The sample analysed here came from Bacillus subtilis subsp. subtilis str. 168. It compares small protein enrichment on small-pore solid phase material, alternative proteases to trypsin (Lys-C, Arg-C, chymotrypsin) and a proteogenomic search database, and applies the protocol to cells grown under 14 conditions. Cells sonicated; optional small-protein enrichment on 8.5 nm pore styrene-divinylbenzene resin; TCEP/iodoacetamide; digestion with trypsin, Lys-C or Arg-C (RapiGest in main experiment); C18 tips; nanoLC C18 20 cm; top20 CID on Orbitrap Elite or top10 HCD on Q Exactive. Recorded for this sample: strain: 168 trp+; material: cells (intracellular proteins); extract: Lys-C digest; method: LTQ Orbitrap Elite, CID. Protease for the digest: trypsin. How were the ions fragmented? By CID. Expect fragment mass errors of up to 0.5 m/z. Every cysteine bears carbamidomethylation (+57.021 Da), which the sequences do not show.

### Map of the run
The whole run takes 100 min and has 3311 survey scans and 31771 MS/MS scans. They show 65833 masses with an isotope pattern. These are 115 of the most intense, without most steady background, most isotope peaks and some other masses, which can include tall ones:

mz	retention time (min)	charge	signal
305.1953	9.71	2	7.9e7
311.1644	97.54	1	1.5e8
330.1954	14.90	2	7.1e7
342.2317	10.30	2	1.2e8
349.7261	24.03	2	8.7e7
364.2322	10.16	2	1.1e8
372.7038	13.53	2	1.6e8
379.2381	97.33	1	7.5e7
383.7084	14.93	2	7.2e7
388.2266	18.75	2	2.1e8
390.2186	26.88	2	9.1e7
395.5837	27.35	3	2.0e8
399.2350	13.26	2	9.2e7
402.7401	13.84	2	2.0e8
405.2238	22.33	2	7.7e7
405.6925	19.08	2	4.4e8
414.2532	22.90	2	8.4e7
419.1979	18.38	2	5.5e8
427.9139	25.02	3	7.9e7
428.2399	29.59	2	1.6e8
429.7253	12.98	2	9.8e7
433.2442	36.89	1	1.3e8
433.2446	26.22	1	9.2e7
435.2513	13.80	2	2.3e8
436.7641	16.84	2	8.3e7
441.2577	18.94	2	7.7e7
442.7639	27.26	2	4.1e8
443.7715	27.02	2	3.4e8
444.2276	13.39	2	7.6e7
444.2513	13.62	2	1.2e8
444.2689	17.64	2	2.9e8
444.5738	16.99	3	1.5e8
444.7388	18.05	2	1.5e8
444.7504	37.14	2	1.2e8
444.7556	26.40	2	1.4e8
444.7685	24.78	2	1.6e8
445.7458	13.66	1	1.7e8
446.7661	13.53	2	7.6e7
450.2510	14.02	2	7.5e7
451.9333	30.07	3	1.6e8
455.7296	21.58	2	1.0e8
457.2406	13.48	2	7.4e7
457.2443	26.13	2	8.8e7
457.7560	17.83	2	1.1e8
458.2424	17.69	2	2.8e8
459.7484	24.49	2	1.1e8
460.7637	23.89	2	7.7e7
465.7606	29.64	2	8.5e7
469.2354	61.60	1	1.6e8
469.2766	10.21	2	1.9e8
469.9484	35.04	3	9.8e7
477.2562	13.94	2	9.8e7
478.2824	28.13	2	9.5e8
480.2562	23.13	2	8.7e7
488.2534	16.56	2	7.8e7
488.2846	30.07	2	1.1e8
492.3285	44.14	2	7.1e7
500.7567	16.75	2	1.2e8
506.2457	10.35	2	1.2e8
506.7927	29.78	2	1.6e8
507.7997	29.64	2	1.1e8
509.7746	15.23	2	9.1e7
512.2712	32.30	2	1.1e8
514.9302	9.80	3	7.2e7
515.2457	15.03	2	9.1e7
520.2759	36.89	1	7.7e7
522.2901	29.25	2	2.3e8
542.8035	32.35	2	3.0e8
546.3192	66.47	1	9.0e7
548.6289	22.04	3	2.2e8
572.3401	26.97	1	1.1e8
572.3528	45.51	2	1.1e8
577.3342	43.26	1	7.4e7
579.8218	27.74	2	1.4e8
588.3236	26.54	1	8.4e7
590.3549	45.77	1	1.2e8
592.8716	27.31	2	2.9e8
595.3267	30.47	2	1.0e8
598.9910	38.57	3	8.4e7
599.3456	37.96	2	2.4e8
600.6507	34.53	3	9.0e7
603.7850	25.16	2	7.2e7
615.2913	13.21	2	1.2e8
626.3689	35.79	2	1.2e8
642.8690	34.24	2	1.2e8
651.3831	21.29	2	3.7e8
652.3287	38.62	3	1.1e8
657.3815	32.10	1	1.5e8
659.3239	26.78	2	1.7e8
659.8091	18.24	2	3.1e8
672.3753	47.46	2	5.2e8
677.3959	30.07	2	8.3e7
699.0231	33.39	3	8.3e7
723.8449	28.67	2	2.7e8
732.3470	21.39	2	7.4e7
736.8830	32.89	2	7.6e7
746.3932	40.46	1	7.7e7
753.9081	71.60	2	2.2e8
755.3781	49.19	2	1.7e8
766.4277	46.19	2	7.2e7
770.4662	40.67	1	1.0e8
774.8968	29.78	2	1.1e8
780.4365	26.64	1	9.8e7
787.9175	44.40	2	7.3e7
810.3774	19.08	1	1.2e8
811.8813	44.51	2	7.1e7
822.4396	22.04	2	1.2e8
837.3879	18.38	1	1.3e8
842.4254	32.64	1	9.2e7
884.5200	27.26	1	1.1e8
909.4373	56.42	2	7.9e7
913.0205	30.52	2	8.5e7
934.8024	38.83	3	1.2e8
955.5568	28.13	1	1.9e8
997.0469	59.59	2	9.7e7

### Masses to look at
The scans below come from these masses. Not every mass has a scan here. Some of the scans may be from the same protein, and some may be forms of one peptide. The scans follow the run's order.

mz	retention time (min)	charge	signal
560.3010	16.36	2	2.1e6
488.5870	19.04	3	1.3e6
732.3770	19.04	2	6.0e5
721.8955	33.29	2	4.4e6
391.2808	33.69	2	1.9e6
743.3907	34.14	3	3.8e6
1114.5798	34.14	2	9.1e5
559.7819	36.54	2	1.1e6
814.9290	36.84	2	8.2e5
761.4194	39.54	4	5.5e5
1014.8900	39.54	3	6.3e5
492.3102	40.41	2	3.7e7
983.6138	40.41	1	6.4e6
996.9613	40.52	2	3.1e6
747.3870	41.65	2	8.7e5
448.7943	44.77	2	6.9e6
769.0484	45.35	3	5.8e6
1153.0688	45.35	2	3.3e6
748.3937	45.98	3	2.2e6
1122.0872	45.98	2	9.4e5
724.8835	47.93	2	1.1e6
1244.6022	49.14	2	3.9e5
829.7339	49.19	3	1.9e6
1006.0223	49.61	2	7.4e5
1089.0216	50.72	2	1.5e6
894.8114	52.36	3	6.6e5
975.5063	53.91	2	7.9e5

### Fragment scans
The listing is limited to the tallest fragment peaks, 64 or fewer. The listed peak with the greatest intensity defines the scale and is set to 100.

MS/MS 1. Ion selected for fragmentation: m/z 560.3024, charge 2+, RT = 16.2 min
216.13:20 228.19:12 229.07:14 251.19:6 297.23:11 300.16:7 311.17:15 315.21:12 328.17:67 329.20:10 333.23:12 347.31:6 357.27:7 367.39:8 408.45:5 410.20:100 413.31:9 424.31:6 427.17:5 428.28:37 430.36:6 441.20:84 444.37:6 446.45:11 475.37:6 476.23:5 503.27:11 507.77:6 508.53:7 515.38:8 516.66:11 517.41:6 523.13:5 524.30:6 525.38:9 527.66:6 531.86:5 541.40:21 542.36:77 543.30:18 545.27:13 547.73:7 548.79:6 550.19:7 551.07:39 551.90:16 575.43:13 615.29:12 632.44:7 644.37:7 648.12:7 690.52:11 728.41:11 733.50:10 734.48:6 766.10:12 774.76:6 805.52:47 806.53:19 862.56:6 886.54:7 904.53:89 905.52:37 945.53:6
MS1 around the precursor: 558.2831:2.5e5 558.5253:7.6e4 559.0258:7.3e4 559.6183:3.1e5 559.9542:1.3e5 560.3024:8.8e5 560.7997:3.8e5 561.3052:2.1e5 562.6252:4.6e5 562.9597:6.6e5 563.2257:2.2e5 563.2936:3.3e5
ID: SKVDDVELSK - fairly high, 90%
Fragment assignments: 347.31 -> y3 +LSK; 575.43 -> y5 +VE; 690.52 -> y6 +D; 805.52 -> y7 +D; 904.53 -> y8 +V; 216.13 -> b2 +SK; 315.21 -> b3 +V; 430.36 -> b4 +D; 545.27 -> b5 +D; 644.37 -> b6 +V; 297.23 -> b3-H2O; 413.31 -> b4-NH3; 945.53 -> a9; 551.07 -> p-H2O++; 806.53 -> y7 M+1; 905.52 -> y8 M+1

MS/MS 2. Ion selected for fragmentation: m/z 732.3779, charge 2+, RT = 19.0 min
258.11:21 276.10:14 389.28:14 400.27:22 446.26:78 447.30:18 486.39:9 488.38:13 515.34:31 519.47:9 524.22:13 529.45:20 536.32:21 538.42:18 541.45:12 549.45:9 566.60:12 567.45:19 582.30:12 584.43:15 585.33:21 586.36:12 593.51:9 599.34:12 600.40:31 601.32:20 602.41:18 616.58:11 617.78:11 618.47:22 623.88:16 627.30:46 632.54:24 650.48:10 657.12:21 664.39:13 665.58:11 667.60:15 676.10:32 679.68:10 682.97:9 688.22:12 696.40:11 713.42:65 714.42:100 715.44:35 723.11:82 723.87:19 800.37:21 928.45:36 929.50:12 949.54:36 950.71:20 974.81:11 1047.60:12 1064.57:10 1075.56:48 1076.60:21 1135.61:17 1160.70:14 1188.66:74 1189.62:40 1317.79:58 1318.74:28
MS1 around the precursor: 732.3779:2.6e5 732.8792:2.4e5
ID: ISQADREQFIEK - high, 99%
Fragment assignments: 276.10 -> y2 +EK; 389.28 -> y3 +I; 536.32 -> y4 +F; 664.39 -> y5 +Q; 949.54 -> y7 +RE; 1064.57 -> y8 +D; 1135.61 -> y9 +A; 632.54 -> y10++ +Q; 676.10 -> y11++ +S; 400.27 -> b4; 515.34 -> b5 +D; 800.37 -> b7 +RE; 928.45 -> b8 +Q; 1075.56 -> b9 +F; 538.42 -> b9++; 1188.66 -> b10 +I; 1317.79 -> b11 +E; 1047.60 -> a9 or y8-NH3; 723.11 -> p-H2O++; 929.50 -> b8 M+1; 950.71 -> y7 M+1; 1076.60 -> b9 M+1; 1189.62 -> b10 M+1; 1318.74 -> b11 M+1

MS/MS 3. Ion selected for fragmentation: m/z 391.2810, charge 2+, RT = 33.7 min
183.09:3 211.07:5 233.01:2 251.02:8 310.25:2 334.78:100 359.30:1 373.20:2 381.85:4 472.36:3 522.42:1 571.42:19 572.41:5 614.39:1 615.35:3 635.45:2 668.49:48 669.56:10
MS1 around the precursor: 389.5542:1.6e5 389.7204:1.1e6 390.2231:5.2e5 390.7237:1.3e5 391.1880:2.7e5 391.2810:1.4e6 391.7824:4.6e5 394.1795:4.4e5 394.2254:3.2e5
ID: IPVLIVK - high, 99%
Fragment assignments: 359.30 -> y3 +IVK; 472.36 -> y4 +L; 571.42 -> y5 +V; 668.49 -> y6 +P; 334.78 -> y6++; 211.07 -> b2 +IP; 310.25 -> b3 +V; 635.45 -> b6 +LIV; 183.09 -> a2; 572.41 -> y5 M+1; 669.56 -> y6 M+1

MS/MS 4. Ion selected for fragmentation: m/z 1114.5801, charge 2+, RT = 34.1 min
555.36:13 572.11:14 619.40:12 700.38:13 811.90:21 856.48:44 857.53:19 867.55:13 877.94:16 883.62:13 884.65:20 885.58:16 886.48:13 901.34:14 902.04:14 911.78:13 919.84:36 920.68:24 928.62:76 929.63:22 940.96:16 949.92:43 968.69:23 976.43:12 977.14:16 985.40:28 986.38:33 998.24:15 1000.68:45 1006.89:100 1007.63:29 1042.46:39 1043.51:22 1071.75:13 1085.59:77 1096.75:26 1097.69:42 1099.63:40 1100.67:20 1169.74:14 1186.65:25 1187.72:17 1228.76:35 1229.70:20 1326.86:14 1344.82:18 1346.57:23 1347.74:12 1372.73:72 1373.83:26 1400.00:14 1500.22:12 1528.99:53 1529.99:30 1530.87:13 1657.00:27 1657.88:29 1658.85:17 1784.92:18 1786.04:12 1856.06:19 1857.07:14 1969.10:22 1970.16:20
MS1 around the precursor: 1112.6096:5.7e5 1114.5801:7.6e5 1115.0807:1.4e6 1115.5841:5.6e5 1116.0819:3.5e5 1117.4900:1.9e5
ID: SENPSITRDVSGEGVQQALLK - high, 99%
Fragment assignments: 700.38 -> y6; 856.48 -> y8 +GV; 1042.46 -> y10 +GE; 1228.76 -> y12 +VS; 901.34 -> y17++; 949.92 -> y18++ +P; 1006.89 -> y19++ +N; 1000.68 -> b9; 1099.63 -> b10 +V; 1186.65 -> b11 +S; 1372.73 -> b13 +GE; 1528.99 -> b15 +GV; 1657.00 -> b16 +Q; 1784.92 -> b17 +Q; 1856.06 -> b18 +A; 928.62 -> b18++; 1969.10 -> b19 +L; 555.36 -> y5-NH3; 968.69 -> y9-NH3; 1326.86 -> y13-NH3; 867.55 -> b8-H2O; 1169.74 -> b11-NH3; 985.40 -> y9 or b19++; 1043.51 -> y10 M+1; 1100.67 -> b10 M+1; 1187.72 -> b11 M+1; 1229.70 -> y12 M+1; 1373.83 -> b13 M+1; 1529.99 -> b15 M+1; 1657.88 -> b16 M+1; 1786.04 -> b17 M+1; 1857.07 -> b18 M+1; 1970.16 -> b19 M+1

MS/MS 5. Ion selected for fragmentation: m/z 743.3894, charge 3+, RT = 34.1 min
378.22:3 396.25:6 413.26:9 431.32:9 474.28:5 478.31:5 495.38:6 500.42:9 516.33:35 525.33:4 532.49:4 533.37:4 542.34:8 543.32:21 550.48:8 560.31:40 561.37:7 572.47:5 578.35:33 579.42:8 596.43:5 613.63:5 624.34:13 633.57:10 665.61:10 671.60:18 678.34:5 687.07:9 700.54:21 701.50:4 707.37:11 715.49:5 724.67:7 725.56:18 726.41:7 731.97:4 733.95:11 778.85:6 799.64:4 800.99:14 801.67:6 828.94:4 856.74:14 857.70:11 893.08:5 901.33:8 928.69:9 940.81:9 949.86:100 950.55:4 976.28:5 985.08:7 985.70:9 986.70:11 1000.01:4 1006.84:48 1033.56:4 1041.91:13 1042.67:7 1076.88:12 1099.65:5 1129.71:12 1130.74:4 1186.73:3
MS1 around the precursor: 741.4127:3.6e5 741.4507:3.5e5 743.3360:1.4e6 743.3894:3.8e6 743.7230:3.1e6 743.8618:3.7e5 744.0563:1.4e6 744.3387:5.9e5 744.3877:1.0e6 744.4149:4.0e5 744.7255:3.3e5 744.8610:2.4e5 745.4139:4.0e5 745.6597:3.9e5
The same neutral mass as scan 4, in a different charge state and at about the same time. Shared peaks include scan 4's b10, b11, b18++, y6, y8, y17++, y18++ and y19++.
ID: SENPSITRDVSGEGVQQALLK - high, 99%
Fragment assignments: 572.47 -> y5; 700.54 -> y6 +Q; 799.64 -> y7 +V; 856.74 -> y8 +G; 985.70 -> y9 +E; 1129.71 -> y11 +SG; 800.99 -> y15++; 901.33 -> y17++ +SI; 949.86 -> y18++ +P; 633.57 -> y18+++; 1006.84 -> y19++ +N; 671.60 -> y19+++; 1099.65 -> b10; 550.48 -> b10++; 1186.73 -> b11 +S; 687.07 -> b13++ +GE; 715.49 -> b14++ +G; 828.94 -> b16++ +VQ; 893.08 -> b17++ +Q; 928.69 -> b18++ +A; 985.08 -> b19++ +L; 1041.91 -> b20++ +L; 940.81 -> y18-H2O++; 701.50 -> y6 M+1; 1130.74 -> y11 M+1

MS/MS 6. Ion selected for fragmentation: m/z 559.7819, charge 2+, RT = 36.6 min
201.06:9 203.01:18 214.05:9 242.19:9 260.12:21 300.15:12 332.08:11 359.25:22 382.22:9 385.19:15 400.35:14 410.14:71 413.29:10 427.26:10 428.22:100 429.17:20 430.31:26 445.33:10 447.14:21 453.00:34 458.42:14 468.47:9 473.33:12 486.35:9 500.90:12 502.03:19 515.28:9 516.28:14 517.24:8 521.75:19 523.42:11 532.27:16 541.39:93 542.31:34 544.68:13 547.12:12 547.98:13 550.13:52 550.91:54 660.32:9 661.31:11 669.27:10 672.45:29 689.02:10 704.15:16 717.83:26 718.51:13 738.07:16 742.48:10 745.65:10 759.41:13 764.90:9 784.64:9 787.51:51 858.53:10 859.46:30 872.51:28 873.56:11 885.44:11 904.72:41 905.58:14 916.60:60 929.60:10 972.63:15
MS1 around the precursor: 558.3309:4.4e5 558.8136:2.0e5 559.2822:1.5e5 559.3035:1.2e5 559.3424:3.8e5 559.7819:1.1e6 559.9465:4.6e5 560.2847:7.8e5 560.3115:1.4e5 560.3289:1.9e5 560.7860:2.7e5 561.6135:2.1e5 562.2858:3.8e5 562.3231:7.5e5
ID: SDEDIEAVLK - high, 99%
Fragment assignments: 260.12 -> y2 +LK; 359.25 -> y3 +V; 430.31 -> y4 +A; 672.45 -> y6 +IE; 787.51 -> y7 +D; 916.60 -> y8 +E; 516.28 -> y9++ +D; 203.01 -> b2 +SD; 332.08 -> b3 +E; 447.14 -> b4 +D; 859.46 -> b8; 242.19 -> y2-H2O; 413.29 -> y4-NH3; 550.91 -> p-H2O++

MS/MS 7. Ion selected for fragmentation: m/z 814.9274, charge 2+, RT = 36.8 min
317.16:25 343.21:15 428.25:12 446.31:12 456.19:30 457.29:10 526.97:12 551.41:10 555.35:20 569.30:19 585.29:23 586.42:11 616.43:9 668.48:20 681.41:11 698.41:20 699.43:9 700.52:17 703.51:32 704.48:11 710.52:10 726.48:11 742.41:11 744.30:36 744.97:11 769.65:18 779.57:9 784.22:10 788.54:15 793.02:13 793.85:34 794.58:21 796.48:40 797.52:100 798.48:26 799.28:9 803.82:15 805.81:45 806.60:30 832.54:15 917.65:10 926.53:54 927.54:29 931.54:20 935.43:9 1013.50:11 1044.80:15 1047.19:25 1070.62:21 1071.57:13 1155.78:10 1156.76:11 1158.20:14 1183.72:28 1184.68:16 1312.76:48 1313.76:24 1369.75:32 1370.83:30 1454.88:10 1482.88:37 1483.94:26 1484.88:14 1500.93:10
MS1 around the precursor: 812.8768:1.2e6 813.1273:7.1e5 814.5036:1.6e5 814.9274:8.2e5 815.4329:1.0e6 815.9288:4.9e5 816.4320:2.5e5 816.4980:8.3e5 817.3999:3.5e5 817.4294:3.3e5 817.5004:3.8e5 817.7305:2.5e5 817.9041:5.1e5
ID: [Gln->pyro-Glu]-QTRSELVESGIEGLK - high, 99%
Fragment assignments: 317.16 -> y3 +GLK; 446.31 -> y4 +E; 616.43 -> y6 +GI; 703.51 -> y7 +S; 832.54 -> y8 +E; 931.54 -> y9 +V; 1044.80 -> y10 +L; 456.19 -> b4; 585.29 -> b5 +E; 698.41 -> b6 +L; 797.52 -> b7 +V; 926.53 -> b8 +E; 1013.50 -> b9 +S; 1070.62 -> b10 +G; 1183.72 -> b11 +I; 1312.76 -> b12 +E; 1369.75 -> b13 +G; 1482.88 -> b14 +L; 681.41 -> b6-NH3; 779.57 -> b7-H2O; 1454.88 -> a14; 428.25 -> a4 or y4-H2O; 805.81 -> p-H2O++; 457.29 -> b4 M+1; 586.42 -> b5 M+1; 699.43 -> b6 M+1; 704.48 -> y7 M+1; 798.48 -> b7 M+1; 927.54 -> b8 M+1; 1071.57 -> b10 M+1; 1184.68 -> b11 M+1; 1313.76 -> b12 M+1; 1370.83 -> b13 M+1; 1483.94 -> b14 M+1

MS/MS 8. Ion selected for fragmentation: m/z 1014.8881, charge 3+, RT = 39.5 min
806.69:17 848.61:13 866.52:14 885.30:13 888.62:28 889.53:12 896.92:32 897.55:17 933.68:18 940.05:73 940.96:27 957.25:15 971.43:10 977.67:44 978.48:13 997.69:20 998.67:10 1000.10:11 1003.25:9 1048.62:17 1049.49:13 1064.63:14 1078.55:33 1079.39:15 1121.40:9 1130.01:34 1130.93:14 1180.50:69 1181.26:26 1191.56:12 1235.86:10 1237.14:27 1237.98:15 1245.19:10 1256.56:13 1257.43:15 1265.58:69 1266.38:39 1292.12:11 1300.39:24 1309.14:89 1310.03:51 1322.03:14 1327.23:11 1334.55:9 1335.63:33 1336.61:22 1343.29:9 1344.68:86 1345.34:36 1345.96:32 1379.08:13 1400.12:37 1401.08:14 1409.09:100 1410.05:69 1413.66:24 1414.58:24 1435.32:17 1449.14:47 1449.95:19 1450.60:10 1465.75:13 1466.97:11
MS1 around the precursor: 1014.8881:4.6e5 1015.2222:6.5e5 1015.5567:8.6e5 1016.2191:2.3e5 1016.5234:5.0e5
ID: ILEASGLTYTIIRPGGLRNEPGTGTVSAAK - high, 99%
Fragment assignments: 888.62 -> y10; 806.69 -> y17++; 997.69 -> y20++ +IIR; 1130.01 -> y22++ +YT; 1180.50 -> y23++ +T; 1265.58 -> y25++ +GL; 1309.14 -> y26++ +S; 1344.68 -> y27++ +A; 1409.09 -> y28++ +E; 1078.55 -> b20++; 1334.55 -> b26++; 1449.14 -> b29++ +SAA; 889.53 -> y10 M+1

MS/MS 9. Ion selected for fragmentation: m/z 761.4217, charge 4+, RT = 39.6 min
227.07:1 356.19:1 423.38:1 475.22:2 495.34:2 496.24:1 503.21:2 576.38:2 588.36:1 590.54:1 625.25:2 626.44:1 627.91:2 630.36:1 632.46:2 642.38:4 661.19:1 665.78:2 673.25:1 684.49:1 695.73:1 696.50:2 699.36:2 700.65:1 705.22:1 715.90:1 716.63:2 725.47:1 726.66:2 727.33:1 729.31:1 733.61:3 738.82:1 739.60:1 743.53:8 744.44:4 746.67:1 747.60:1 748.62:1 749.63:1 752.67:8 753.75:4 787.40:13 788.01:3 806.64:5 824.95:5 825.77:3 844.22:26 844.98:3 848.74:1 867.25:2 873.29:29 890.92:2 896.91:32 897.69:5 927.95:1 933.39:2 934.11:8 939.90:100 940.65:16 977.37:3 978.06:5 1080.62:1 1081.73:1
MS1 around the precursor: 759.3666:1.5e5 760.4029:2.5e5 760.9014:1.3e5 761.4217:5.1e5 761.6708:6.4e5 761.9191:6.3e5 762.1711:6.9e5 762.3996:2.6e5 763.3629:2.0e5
ID: ILEASGLTYTIIRPGGLRNEPGTGTVSAAK - high, 99%
Fragment assignments: 576.38 -> y6; 806.64 -> y17++; 940.65 -> y19++ +IR; 699.36 -> y21+++ +TI; 787.40 -> y23+++ +TY; 824.95 -> y24+++ +L; 844.22 -> y25+++ +G; 873.29 -> y26+++ +S; 896.91 -> y27+++ +A; 939.90 -> y28+++ +E; 977.37 -> y29+++ +L

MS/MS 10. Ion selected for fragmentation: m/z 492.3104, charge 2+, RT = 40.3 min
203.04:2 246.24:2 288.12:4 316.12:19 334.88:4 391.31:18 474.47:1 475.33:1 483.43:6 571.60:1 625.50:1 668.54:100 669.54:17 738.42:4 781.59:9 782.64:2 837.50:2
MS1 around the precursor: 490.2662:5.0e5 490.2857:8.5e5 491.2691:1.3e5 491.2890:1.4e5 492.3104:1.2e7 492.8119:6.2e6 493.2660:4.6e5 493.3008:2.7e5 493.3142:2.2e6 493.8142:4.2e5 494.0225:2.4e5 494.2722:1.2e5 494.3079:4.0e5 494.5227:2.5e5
Against scan 3, this peptide measures about 202.06 Da heavier. Recurring here: scan 3's y6 and y6++. Shifted by that mass: scan 3's b6 to 837.50 (b8 here).
ID: SDIPVLIVK - high, 99%
Fragment assignments: 246.24 -> y2 +VK; 668.54 -> y6; 334.88 -> y6++; 781.59 -> y7 +I; 391.31 -> y7++; 203.04 -> b2 +SD; 316.12 -> b3 +I; 625.50 -> b6 +PVL; 738.42 -> b7 +I; 837.50 -> b8 +V; 288.12 -> a3; 483.43 -> p-H2O++; 669.54 -> y6 M+1; 782.64 -> y7 M+1

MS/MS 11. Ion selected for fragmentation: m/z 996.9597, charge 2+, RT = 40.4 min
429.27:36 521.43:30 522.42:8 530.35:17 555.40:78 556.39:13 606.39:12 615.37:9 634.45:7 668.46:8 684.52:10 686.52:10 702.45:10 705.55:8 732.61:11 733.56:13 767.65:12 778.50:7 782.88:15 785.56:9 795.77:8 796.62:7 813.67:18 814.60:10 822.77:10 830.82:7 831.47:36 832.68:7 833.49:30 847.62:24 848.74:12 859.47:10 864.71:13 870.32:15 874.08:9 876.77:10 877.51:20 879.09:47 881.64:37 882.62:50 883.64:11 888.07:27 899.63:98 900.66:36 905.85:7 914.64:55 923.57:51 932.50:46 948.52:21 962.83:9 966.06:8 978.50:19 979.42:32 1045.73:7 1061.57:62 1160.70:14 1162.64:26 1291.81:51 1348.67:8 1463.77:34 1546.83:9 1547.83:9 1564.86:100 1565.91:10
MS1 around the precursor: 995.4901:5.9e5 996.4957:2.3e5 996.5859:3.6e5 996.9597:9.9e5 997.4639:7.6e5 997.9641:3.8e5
ID: NTENRAFDLTEGDTPIAE - high, 99%
Fragment assignments: 429.27 -> y4; 530.35 -> y5 +T; 702.45 -> y7 +GD; 831.47 -> y8 +E; 932.50 -> y9 +T; 1045.73 -> y10 +L; 1160.70 -> y11 +D; 615.37 -> b5; 686.52 -> b6 +A; 833.49 -> b7 +F; 948.52 -> b8 +D; 1061.57 -> b9 +L; 1162.64 -> b10 +T; 1291.81 -> b11 +E; 1348.67 -> b12 +G; 1463.77 -> b13 +D; 732.61 -> b13++; 1564.86 -> b14 +T; 888.07 -> b16++ +PI; 923.57 -> b17++ +A; 668.46 -> b6-H2O; 1546.83 -> b14-H2O; 1547.83 -> b14-H2O M+1; 1565.91 -> b14 M+1

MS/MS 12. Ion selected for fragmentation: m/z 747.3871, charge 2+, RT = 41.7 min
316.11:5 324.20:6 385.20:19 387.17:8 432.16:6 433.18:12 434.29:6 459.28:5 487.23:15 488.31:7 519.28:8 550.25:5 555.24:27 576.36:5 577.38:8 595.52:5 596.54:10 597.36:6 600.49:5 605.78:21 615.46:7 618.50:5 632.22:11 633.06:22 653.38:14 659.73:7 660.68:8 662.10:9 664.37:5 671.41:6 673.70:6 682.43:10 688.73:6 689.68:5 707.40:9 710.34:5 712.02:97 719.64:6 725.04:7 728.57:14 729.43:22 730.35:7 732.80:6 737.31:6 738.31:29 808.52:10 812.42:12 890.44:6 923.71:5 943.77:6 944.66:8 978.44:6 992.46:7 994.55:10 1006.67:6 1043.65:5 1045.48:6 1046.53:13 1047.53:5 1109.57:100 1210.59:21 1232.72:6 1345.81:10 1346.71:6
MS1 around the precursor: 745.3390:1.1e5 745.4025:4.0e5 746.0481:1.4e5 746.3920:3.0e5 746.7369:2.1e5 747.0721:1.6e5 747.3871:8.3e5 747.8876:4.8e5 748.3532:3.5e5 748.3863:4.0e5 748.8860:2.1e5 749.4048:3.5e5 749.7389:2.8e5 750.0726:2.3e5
ID: GILTPAEYVVCGSK - fairly high, 90%
Fragment assignments: 550.25 -> y5; 812.42 -> y7 +YV; 1109.57 -> y10 +PAE; 555.24 -> y10++; 1210.59 -> y11 +T; 605.78 -> y11++; 385.20 -> b4; 682.43 -> b7 +PAE; 944.66 -> b9 +YV; 1043.65 -> b10 +V; 433.18 -> y4-H2O; 994.55 -> y9-H2O; 653.38 -> y12-H2O++; 664.37 -> b7-H2O; 1232.72 -> a12; 738.31 -> p-H2O++

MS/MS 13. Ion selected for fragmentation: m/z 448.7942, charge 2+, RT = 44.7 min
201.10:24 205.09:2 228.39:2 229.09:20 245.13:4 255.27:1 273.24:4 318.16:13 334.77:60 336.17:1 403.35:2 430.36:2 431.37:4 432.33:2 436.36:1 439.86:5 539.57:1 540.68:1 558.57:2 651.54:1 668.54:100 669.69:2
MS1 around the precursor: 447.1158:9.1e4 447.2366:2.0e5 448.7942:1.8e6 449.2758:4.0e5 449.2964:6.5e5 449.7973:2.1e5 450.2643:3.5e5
ID: DIPVLIVK - low, 40%; else something unlisted - low, 60%
Fragment assignments: 668.54 -> y6; 334.77 -> y6++; 229.09 -> b2 +DI; 201.10 -> a2; 439.86 -> p-H2O++; 669.69 -> y6 M+1

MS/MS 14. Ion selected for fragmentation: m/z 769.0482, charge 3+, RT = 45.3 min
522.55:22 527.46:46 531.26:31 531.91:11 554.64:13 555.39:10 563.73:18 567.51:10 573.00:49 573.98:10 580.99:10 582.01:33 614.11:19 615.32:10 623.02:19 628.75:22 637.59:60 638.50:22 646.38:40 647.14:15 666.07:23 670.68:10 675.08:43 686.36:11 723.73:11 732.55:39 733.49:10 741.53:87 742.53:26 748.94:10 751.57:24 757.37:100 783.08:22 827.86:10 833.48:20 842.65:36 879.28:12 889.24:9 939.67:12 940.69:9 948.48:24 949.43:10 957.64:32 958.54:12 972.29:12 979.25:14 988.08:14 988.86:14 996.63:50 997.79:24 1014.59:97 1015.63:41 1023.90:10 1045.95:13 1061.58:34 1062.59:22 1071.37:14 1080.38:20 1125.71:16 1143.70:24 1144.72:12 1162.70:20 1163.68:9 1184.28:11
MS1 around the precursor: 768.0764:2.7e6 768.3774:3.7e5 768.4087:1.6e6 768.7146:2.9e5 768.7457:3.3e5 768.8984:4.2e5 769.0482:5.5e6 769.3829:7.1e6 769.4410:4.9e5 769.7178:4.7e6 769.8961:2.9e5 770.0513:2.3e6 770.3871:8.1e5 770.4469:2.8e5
Relative to scan 11, this peptide measures about 312.22 Da heavier. Shared peaks include that scan's b6, b7, b8, b9, b10 and b13++. Shifted by that mass: scan 11's y4 to 741.53 (y7 here), y5 to 842.65 (y8 here), y7 to 1014.59 (y10 here), y8 to 1143.70 (y11 here).
ID: NTENRAFDLTEGDTPIAEALK - high, 99%
Fragment assignments: 741.53 -> y7; 842.65 -> y8 +T; 957.64 -> y9 +D; 1014.59 -> y10 +G; 1143.70 -> y11 +E; 623.02 -> y12++ +T; 686.36 -> b6; 833.48 -> b7 +F; 948.48 -> b8 +D; 1061.58 -> b9 +L; 1162.70 -> b10 +T; 582.01 -> b10++; 646.38 -> b11++ +E; 675.08 -> b12++ +G; 732.55 -> b13++ +D; 783.08 -> b14++ +T; 988.08 -> b18++; 1080.38 -> b20++ +AL; 666.07 -> b12-H2O++; 531.26 -> y5 or b9++; 742.53 -> y7 M+1; 949.43 -> b8 M+1; 958.54 -> y9 M+1; 1015.63 -> y10 M+1; 1062.59 -> b9 M+1; 1144.72 -> y11 M+1; 1163.68 -> b10 M+1

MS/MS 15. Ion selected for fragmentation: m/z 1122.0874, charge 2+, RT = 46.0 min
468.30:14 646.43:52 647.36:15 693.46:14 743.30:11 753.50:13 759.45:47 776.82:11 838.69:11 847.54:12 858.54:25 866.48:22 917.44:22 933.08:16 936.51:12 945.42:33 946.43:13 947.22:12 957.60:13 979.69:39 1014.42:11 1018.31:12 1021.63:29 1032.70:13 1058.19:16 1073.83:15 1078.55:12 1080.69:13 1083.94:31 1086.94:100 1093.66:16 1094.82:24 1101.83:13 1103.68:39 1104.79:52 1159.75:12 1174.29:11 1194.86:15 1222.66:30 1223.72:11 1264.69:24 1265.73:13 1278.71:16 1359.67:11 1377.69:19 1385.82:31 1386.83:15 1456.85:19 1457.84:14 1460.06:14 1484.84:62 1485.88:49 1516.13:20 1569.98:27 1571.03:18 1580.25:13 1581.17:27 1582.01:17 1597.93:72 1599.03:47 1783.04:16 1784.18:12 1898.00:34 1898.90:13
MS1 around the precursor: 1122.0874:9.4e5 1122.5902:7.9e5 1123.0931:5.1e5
ID: PQEIREILNEYVIGQDQAK - high, 99%
Fragment assignments: 646.43 -> y6; 759.45 -> y7 +I; 858.54 -> y8 +V; 1021.63 -> y9 +Y; 1264.69 -> y11 +NE; 1377.69 -> y12 +L; 945.42 -> y16++; 1073.83 -> y18++ +QE; 468.30 -> b4; 753.50 -> b6 +RE; 866.48 -> b7 +I; 979.69 -> b8 +L; 1093.66 -> b9 +N; 1222.66 -> b10 +E; 1385.82 -> b11 +Y; 693.46 -> b11++; 1484.84 -> b12 +V; 1597.93 -> b13 +I; 1783.04 -> b15 +GQ; 1898.00 -> b16 +D; 1456.85 -> a12; 1569.98 -> a13; 647.36 -> y6 M+1; 1223.72 -> b10 M+1; 1265.73 -> y11 M+1; 1386.83 -> b11 M+1; 1485.88 -> b12 M+1; 1599.03 -> b13 M+1; 1784.18 -> b15 M+1; 1898.90 -> b16 M+1

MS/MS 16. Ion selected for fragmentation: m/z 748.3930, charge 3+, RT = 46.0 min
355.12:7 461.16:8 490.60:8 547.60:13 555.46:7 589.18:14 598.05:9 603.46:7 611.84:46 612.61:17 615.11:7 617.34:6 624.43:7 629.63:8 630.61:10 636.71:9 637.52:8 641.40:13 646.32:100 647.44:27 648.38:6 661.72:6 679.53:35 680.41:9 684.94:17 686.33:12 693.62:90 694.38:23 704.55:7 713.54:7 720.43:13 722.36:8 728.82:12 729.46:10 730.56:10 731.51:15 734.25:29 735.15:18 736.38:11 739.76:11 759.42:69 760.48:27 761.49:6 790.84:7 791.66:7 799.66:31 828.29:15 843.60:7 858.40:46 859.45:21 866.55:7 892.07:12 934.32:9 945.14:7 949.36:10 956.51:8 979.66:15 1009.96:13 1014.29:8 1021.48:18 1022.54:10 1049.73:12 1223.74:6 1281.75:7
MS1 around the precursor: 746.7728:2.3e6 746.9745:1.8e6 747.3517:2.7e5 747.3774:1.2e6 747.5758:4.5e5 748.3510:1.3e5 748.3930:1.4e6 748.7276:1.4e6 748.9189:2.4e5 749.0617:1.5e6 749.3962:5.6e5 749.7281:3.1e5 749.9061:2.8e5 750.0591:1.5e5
Same neutral mass as scan 15, at another charge and at about the same time. Recurring here: scan 15's b7, b8, b11++, y6, y7, y8, y9 and y16++.
ID: PQEIREILNEYVIGQDQAK - high, 99%
Fragment assignments: 461.16 -> y4; 589.18 -> y5 +Q; 646.32 -> y6 +G; 759.42 -> y7 +I; 858.40 -> y8 +V; 1021.48 -> y9 +Y; 945.14 -> y16++; 630.61 -> y16+++; 1009.96 -> y17++ +E; 355.12 -> b3 +PQE; 624.43 -> b5 +IR; 866.55 -> b7 +EI; 979.66 -> b8 +L; 547.60 -> b9++ +N; 611.84 -> b10++ +E; 693.62 -> b11++ +Y; 799.66 -> b13++ +VI; 828.29 -> b14++ +G; 892.07 -> b15++ +Q; 949.36 -> b16++ +D; 647.44 -> y6 M+1; 760.48 -> y7 M+1; 859.45 -> y8 M+1; 1022.54 -> y9 M+1

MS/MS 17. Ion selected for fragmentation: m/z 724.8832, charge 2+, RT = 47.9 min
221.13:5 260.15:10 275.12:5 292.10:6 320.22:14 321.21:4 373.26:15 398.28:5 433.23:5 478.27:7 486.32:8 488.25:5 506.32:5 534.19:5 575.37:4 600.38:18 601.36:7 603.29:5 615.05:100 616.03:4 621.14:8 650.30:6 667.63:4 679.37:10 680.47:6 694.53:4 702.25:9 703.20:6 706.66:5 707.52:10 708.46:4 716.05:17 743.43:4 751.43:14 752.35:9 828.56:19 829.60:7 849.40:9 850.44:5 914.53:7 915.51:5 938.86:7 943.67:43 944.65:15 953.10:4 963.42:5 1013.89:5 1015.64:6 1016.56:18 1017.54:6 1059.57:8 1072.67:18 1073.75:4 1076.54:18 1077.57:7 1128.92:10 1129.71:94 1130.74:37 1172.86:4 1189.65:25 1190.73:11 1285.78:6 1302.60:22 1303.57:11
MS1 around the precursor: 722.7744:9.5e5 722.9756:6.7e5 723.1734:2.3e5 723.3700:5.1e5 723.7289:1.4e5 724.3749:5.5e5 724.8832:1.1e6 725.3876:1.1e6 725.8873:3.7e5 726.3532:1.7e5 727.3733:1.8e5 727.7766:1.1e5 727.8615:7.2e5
ID: GYVGEDVENILLK - high, 99%
Fragment assignments: 260.15 -> y2 +LK; 373.26 -> y3 +L; 486.32 -> y4 +I; 600.38 -> y5 +N; 828.56 -> y7 +VE; 943.67 -> y8 +D; 1072.67 -> y9 +E; 1129.71 -> y10 +G; 615.05 -> y11++ +V; 221.13 -> b2 +GY; 320.22 -> b3 +V; 506.32 -> b5 +GE; 621.14 -> b6 +D; 849.40 -> b8 +VE; 963.42 -> b9 +N; 1076.54 -> b10 +I; 1189.65 -> b11 +L; 1302.60 -> b12 +L; 488.25 -> b5-H2O; 603.29 -> b6-H2O; 702.25 -> b7-H2O; 1059.57 -> b10-NH3; 1285.78 -> b12-NH3; 292.10 -> a3; 478.27 -> a5; 716.05 -> p-H2O++; 601.36 -> y5 M+1; 829.60 -> y7 M+1; 850.44 -> b8 M+1; 944.65 -> y8 M+1; 1073.75 -> y9 M+1; 1077.57 -> b10 M+1; 1130.74 -> y10 M+1; 1190.73 -> b11 M+1; 1303.57 -> b12 M+1

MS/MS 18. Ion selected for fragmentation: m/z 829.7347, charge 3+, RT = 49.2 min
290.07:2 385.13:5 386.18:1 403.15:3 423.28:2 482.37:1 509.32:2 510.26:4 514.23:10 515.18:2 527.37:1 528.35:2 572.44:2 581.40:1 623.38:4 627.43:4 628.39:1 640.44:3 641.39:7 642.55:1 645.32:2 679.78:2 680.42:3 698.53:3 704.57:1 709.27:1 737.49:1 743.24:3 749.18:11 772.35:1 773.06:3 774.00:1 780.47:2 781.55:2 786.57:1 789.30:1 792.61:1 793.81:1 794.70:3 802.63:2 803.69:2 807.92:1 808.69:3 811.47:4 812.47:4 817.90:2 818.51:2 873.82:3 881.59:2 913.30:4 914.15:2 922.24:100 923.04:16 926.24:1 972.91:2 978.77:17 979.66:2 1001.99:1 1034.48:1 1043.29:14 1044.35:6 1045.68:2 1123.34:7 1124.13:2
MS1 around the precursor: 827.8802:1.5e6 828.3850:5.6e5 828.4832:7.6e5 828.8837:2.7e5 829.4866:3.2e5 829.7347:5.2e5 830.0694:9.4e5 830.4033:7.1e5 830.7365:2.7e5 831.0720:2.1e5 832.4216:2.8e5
ID: ELCELPSNWRSAYTLDEYLK - high, 99%
Fragment assignments: 773.06 -> y12++; 922.24 -> y15++ +PSN; 978.77 -> y16++ +L; 1043.29 -> y17++ +E; 1123.34 -> y18++ +C; 749.18 -> y18+++; 403.15 -> b3 +ELC; 645.32 -> b5 +EL; 385.13 -> b3-H2O; 514.23 -> b4-H2O; 627.43 -> b5-H2O; 811.47 -> b7-H2O; 386.18 -> b3-H2O M+1; 515.18 -> b4-H2O M+1; 628.39 -> b5-H2O M+1

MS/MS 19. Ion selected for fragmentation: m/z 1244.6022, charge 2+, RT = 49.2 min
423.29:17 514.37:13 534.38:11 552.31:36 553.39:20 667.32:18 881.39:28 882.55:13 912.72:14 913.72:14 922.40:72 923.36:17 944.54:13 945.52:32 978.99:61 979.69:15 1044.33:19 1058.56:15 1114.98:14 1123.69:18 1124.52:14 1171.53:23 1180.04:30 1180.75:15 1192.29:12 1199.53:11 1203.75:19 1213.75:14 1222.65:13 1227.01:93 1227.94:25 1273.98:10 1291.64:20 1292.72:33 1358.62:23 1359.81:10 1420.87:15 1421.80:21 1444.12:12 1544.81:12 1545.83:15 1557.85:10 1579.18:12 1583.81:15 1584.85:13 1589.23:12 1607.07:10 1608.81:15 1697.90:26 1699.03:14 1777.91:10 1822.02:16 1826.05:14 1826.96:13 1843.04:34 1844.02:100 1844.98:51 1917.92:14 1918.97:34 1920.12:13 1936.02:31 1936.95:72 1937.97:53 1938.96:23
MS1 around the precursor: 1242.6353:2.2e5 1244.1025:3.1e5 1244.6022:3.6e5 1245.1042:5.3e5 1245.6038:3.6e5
Compared with scan 18, the neutral mass is about 1.01 Da heavier. Recurring here: that scan's y15++, y16++ and y18++.
ID: ELCELPSN[Deamidated]WRSAYTLDEYLK - fairly high, 90%
Fragment assignments: 423.29 -> y3 +YLK; 552.31 -> y4 +E; 667.32 -> y5 +D; 881.39 -> y7 +TL; 1044.33 -> y8 +Y; 1358.62 -> y11 +RSA; 1544.81 -> y12 +W; 1844.02 -> y15 +PSN[Deamidated]; 922.40 -> y15++; 978.99 -> y16++ +L; 1123.69 -> y18++ +CE; 1180.04 -> y19++ +L; 944.54 -> b8; 1822.02 -> b15; 1936.95 -> b16 +D; 1918.97 -> b16-H2O; 882.55 -> y7 M+1; 1359.81 -> y11 M+1; 1844.98 -> y15 M+1; 1920.12 -> b16-H2O M+1; 1937.97 -> b16 M+1

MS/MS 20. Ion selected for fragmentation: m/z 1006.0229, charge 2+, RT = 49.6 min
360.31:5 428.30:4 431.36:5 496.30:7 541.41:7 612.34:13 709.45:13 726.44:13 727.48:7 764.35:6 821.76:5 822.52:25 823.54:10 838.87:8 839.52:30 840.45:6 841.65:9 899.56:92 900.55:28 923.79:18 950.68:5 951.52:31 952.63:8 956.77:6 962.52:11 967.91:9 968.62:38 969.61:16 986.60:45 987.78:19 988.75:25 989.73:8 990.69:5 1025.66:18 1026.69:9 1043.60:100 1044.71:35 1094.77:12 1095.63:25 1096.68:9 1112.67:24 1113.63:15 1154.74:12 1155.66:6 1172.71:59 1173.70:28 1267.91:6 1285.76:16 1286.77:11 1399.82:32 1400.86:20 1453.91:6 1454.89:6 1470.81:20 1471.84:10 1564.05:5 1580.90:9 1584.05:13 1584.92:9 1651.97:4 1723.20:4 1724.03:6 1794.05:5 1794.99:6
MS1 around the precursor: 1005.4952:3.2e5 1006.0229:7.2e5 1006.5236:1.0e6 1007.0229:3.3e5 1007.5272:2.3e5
ID: GAEAVLANLEGSPEEIAAAAK - high, 99%
Fragment assignments: 360.31 -> y4; 431.36 -> y5 +A; 899.56 -> y9; 986.60 -> y10 +S; 1043.60 -> y11 +G; 1172.71 -> y12 +E; 1285.76 -> y13 +L; 1399.82 -> y14 +N; 1470.81 -> y15 +A; 1584.05 -> y16 +L; 428.30 -> b5; 541.41 -> b6 +L; 612.34 -> b7 +A; 726.44 -> b8 +N; 839.52 -> b9 +L; 968.62 -> b10 +E; 1025.66 -> b11 +G; 1112.67 -> b12 +S; 1580.90 -> b16; 1651.97 -> b17 +A; 1794.05 -> b19 +AA; 1154.74 -> y12-H2O; 1453.91 -> y15-NH3; 709.45 -> b8-NH3; 822.52 -> b9-NH3; 950.68 -> b10-H2O; 951.52 -> b10-NH3; 1095.63 -> b12-NH3; 727.48 -> b8 M+1; 823.54 -> b9-NH3 M+1; 840.45 -> b9 M+1; 900.55 -> y9 M+1; 952.63 -> b10-NH3 M+1; 987.78 -> y10 M+1; 1026.69 -> b11 M+1; 1044.71 -> y11 M+1; 1096.68 -> b12-NH3 M+1; 1113.63 -> b12 M+1; 1173.70 -> y12 M+1; 1286.77 -> y13 M+1; 1400.86 -> y14 M+1; 1454.89 -> y15-NH3 M+1; 1471.84 -> y15 M+1; 1584.92 -> y16 M+1; 1794.99 -> b19 M+1

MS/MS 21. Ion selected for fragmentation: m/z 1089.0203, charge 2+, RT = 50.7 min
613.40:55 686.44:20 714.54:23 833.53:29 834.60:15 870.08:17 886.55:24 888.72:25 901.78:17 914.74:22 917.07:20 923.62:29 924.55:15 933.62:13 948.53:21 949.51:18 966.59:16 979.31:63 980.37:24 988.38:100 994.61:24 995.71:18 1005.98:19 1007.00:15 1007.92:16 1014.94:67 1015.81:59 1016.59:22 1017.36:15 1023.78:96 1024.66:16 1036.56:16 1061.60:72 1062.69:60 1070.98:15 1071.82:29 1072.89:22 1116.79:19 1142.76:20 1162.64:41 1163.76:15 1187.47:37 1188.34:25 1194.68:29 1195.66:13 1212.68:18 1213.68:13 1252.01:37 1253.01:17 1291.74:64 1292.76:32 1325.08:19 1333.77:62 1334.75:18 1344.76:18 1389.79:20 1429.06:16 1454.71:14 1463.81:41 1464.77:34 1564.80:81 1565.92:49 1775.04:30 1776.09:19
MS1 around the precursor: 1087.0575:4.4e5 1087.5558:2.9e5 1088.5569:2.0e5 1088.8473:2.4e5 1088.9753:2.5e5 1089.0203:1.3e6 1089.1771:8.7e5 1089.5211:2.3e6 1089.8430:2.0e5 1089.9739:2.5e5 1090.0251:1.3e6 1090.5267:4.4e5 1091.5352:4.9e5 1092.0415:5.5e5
Against scan 14, this peptide measures about 128.10 Da lighter. Recurring here: that scan's b6, b7, b8, b9, b10 and b18++. Moved by the same mass: scan 14's y7 to 613.40 (y6 here), y8 to 714.54 (y7 here), y10 to 886.55 (y9 here).
ID: NTENRAFDLTEGDTPIAEAL - high, 99%
Fragment assignments: 613.40 -> y6; 714.54 -> y7 +T; 886.55 -> y9 +GD; 1116.79 -> y11 +TE; 1344.76 -> y13 +DL; 917.07 -> y17++; 686.44 -> b6; 833.53 -> b7 +F; 948.53 -> b8 +D; 1061.60 -> b9 +L; 1162.64 -> b10 +T; 1291.74 -> b11 +E; 1463.81 -> b13 +GD; 1564.80 -> b14 +T; 1775.04 -> b16 +PI; 923.62 -> b17++ +A; 988.38 -> b18++ +E; 1023.78 -> b19++ +A; 834.60 -> b7 M+1; 1062.69 -> b9 M+1; 1163.76 -> b10 M+1; 1292.76 -> b11 M+1; 1464.77 -> b13 M+1; 1565.92 -> b14 M+1; 1776.09 -> b16 M+1

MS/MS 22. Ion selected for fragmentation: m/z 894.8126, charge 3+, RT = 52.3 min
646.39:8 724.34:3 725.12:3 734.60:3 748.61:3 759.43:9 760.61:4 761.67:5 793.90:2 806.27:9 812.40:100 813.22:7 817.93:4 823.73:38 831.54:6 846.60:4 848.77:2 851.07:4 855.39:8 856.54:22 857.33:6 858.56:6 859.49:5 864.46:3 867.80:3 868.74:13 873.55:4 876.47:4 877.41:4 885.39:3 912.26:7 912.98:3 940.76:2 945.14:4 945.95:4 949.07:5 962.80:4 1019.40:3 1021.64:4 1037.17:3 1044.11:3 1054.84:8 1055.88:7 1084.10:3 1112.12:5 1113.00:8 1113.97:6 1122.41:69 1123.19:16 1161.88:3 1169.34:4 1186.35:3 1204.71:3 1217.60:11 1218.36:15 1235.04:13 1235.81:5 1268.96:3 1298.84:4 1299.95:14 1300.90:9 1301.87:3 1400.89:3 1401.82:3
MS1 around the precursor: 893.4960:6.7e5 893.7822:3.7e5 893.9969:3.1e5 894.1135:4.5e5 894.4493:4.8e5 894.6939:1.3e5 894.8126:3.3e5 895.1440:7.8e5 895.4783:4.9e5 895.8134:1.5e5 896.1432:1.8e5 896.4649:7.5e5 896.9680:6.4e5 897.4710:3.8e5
Relative to scan 15, this peptide measures about 439.26 Da heavier. Shared peaks include that scan's y6, y7, y8, y9 and y16++.
ID: DVPKPQEIREILNEYVIGQDQAK - fairly high, 90%
Fragment assignments: 646.39 -> y6; 759.43 -> y7 +I; 858.56 -> y8 +V; 1021.64 -> y9 +Y; 945.14 -> y16++; 1122.41 -> y19++ +PQE; 1186.35 -> y20++ +K; 1235.04 -> y21++ +P; 823.73 -> y21+++; 856.54 -> y22+++ +V; 831.54 -> b14++; 760.61 -> y7 M+1

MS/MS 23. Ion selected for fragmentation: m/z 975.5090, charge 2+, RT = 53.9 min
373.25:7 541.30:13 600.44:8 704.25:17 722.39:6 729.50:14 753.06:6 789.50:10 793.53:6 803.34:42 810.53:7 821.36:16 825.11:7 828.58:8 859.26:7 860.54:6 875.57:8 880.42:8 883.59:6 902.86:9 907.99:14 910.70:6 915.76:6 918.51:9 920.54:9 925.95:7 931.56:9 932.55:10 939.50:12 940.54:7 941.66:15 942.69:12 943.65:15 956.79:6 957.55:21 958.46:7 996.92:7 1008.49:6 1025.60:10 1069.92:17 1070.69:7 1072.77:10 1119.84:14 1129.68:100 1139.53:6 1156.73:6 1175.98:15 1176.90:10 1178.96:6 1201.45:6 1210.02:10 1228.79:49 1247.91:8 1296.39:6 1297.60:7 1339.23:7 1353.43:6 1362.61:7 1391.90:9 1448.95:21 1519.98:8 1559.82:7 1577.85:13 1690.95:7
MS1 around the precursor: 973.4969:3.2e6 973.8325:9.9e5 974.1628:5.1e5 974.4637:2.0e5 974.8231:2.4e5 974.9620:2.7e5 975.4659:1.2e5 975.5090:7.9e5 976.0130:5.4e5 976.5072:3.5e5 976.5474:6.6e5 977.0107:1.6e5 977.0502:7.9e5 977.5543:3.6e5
Against scan 17, this peptide measures about 501.25 Da heavier. Shared peaks include scan 17's y3, y5, y7, y8, y9 and y10. Shifted by that mass: that scan's b2 to 722.39 (b7 here), b3 to 821.36 (b8 here), b10 to 1577.85 (b15 here), b11 to 1690.95 (b16 here).
ID: SLTEAGYVGEDVENILLK - high, 99%
Fragment assignments: 373.25 -> y3 +LLK; 600.44 -> y5 +NI; 729.50 -> y6 +E; 828.58 -> y7 +V; 943.65 -> y8 +D; 1072.77 -> y9 +E; 1129.68 -> y10 +G; 1228.79 -> y11 +V; 1391.90 -> y12 +Y; 1448.95 -> y13 +G; 1519.98 -> y14 +A; 825.11 -> y15++ +E; 875.57 -> y16++ +T; 722.39 -> b7; 821.36 -> b8 +V; 1577.85 -> b15; 1690.95 -> b16 +L; 810.53 -> y7-H2O; 541.30 -> b6-H2O; 860.54 -> b9-H2O; 1559.82 -> b15-H2O; 793.53 -> a8

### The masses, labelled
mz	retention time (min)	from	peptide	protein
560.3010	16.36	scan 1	SKVDDVELSK	clpX
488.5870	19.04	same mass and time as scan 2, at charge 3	ISQADREQFIEK	appB
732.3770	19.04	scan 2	ISQADREQFIEK	appB
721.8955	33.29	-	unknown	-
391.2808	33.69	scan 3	IPVLIVK	nhaX
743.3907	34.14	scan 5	SENPSITRDVSGEGVQQALLK	clpX
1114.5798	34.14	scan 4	SENPSITRDVSGEGVQQALLK	clpX
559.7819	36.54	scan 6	SDEDIEAVLK	pyrAA
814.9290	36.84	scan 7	[Gln->pyro-Glu]-QTRSELVESGIEGLK	ybcI
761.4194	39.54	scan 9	ILEASGLTYTIIRPGGLRNEPGTGTVSAAK	yhfK
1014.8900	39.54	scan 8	ILEASGLTYTIIRPGGLRNEPGTGTVSAAK	yhfK
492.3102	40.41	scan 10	SDIPVLIVK	nhaX
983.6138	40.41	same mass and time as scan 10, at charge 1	SDIPVLIVK	nhaX
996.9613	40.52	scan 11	NTENRAFDLTEGDTPIAE	yhfK
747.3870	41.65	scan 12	GILTPAEYVVCGSK	ybcI
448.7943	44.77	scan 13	DIPVLIVK (only a guess)	nhaX, if the peptide is right
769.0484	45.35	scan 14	NTENRAFDLTEGDTPIAEALK	yhfK
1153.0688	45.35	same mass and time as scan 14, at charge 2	NTENRAFDLTEGDTPIAEALK	yhfK
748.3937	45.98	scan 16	PQEIREILNEYVIGQDQAK	clpX
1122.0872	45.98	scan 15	PQEIREILNEYVIGQDQAK	clpX
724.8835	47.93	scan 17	GYVGEDVENILLK	clpX
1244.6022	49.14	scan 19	ELCELPSN[Deamidated]WRSAYTLDEYLK	pyrAA
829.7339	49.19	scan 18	ELCELPSNWRSAYTLDEYLK	pyrAA
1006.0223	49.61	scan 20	GAEAVLANLEGSPEEIAAAAK	yhfK
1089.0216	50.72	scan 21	NTENRAFDLTEGDTPIAEAL	yhfK
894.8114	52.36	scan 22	DVPKPQEIREILNEYVIGQDQAK	clpX
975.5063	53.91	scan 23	SLTEAGYVGEDVENILLK	clpX

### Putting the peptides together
- Scans 1, 4, 5, 15, 16, 17, 22 and 23: 6 peptides of ATP-dependent Clp protease ATP-binding subunit ClpX (clpX, P50866). These scans cover residues 60-82, 100-109, 144-161 and 190-210 of its 420 residues.
- Scans 3 and 10: 2 peptides of Stress response protein NhaX (nhaX, O07552). These scans cover residues 158-166 of its 166 residues. Scan 13 may belong here too.
- Scans 6, 18 and 19: 2 peptides of Carbamoyl phosphate synthase pyrimidine-specific small chain (pyrAA, P25993). These scans cover residues 82-101 and 133-142 of its 364 residues.
- Scans 7 and 12: 2 peptides of Uncharacterized protein YbcI (ybcI, O34380). These scans cover residues 46-59 and 67-81 of its 124 residues.
- Scans 8, 9, 11, 14, 20 and 21: 5 peptides of Uncharacterized sugar epimerase YhfK (yhfK, O07609). These scans cover residues 45-65, 139-168 and 192-212 of its 214 residues.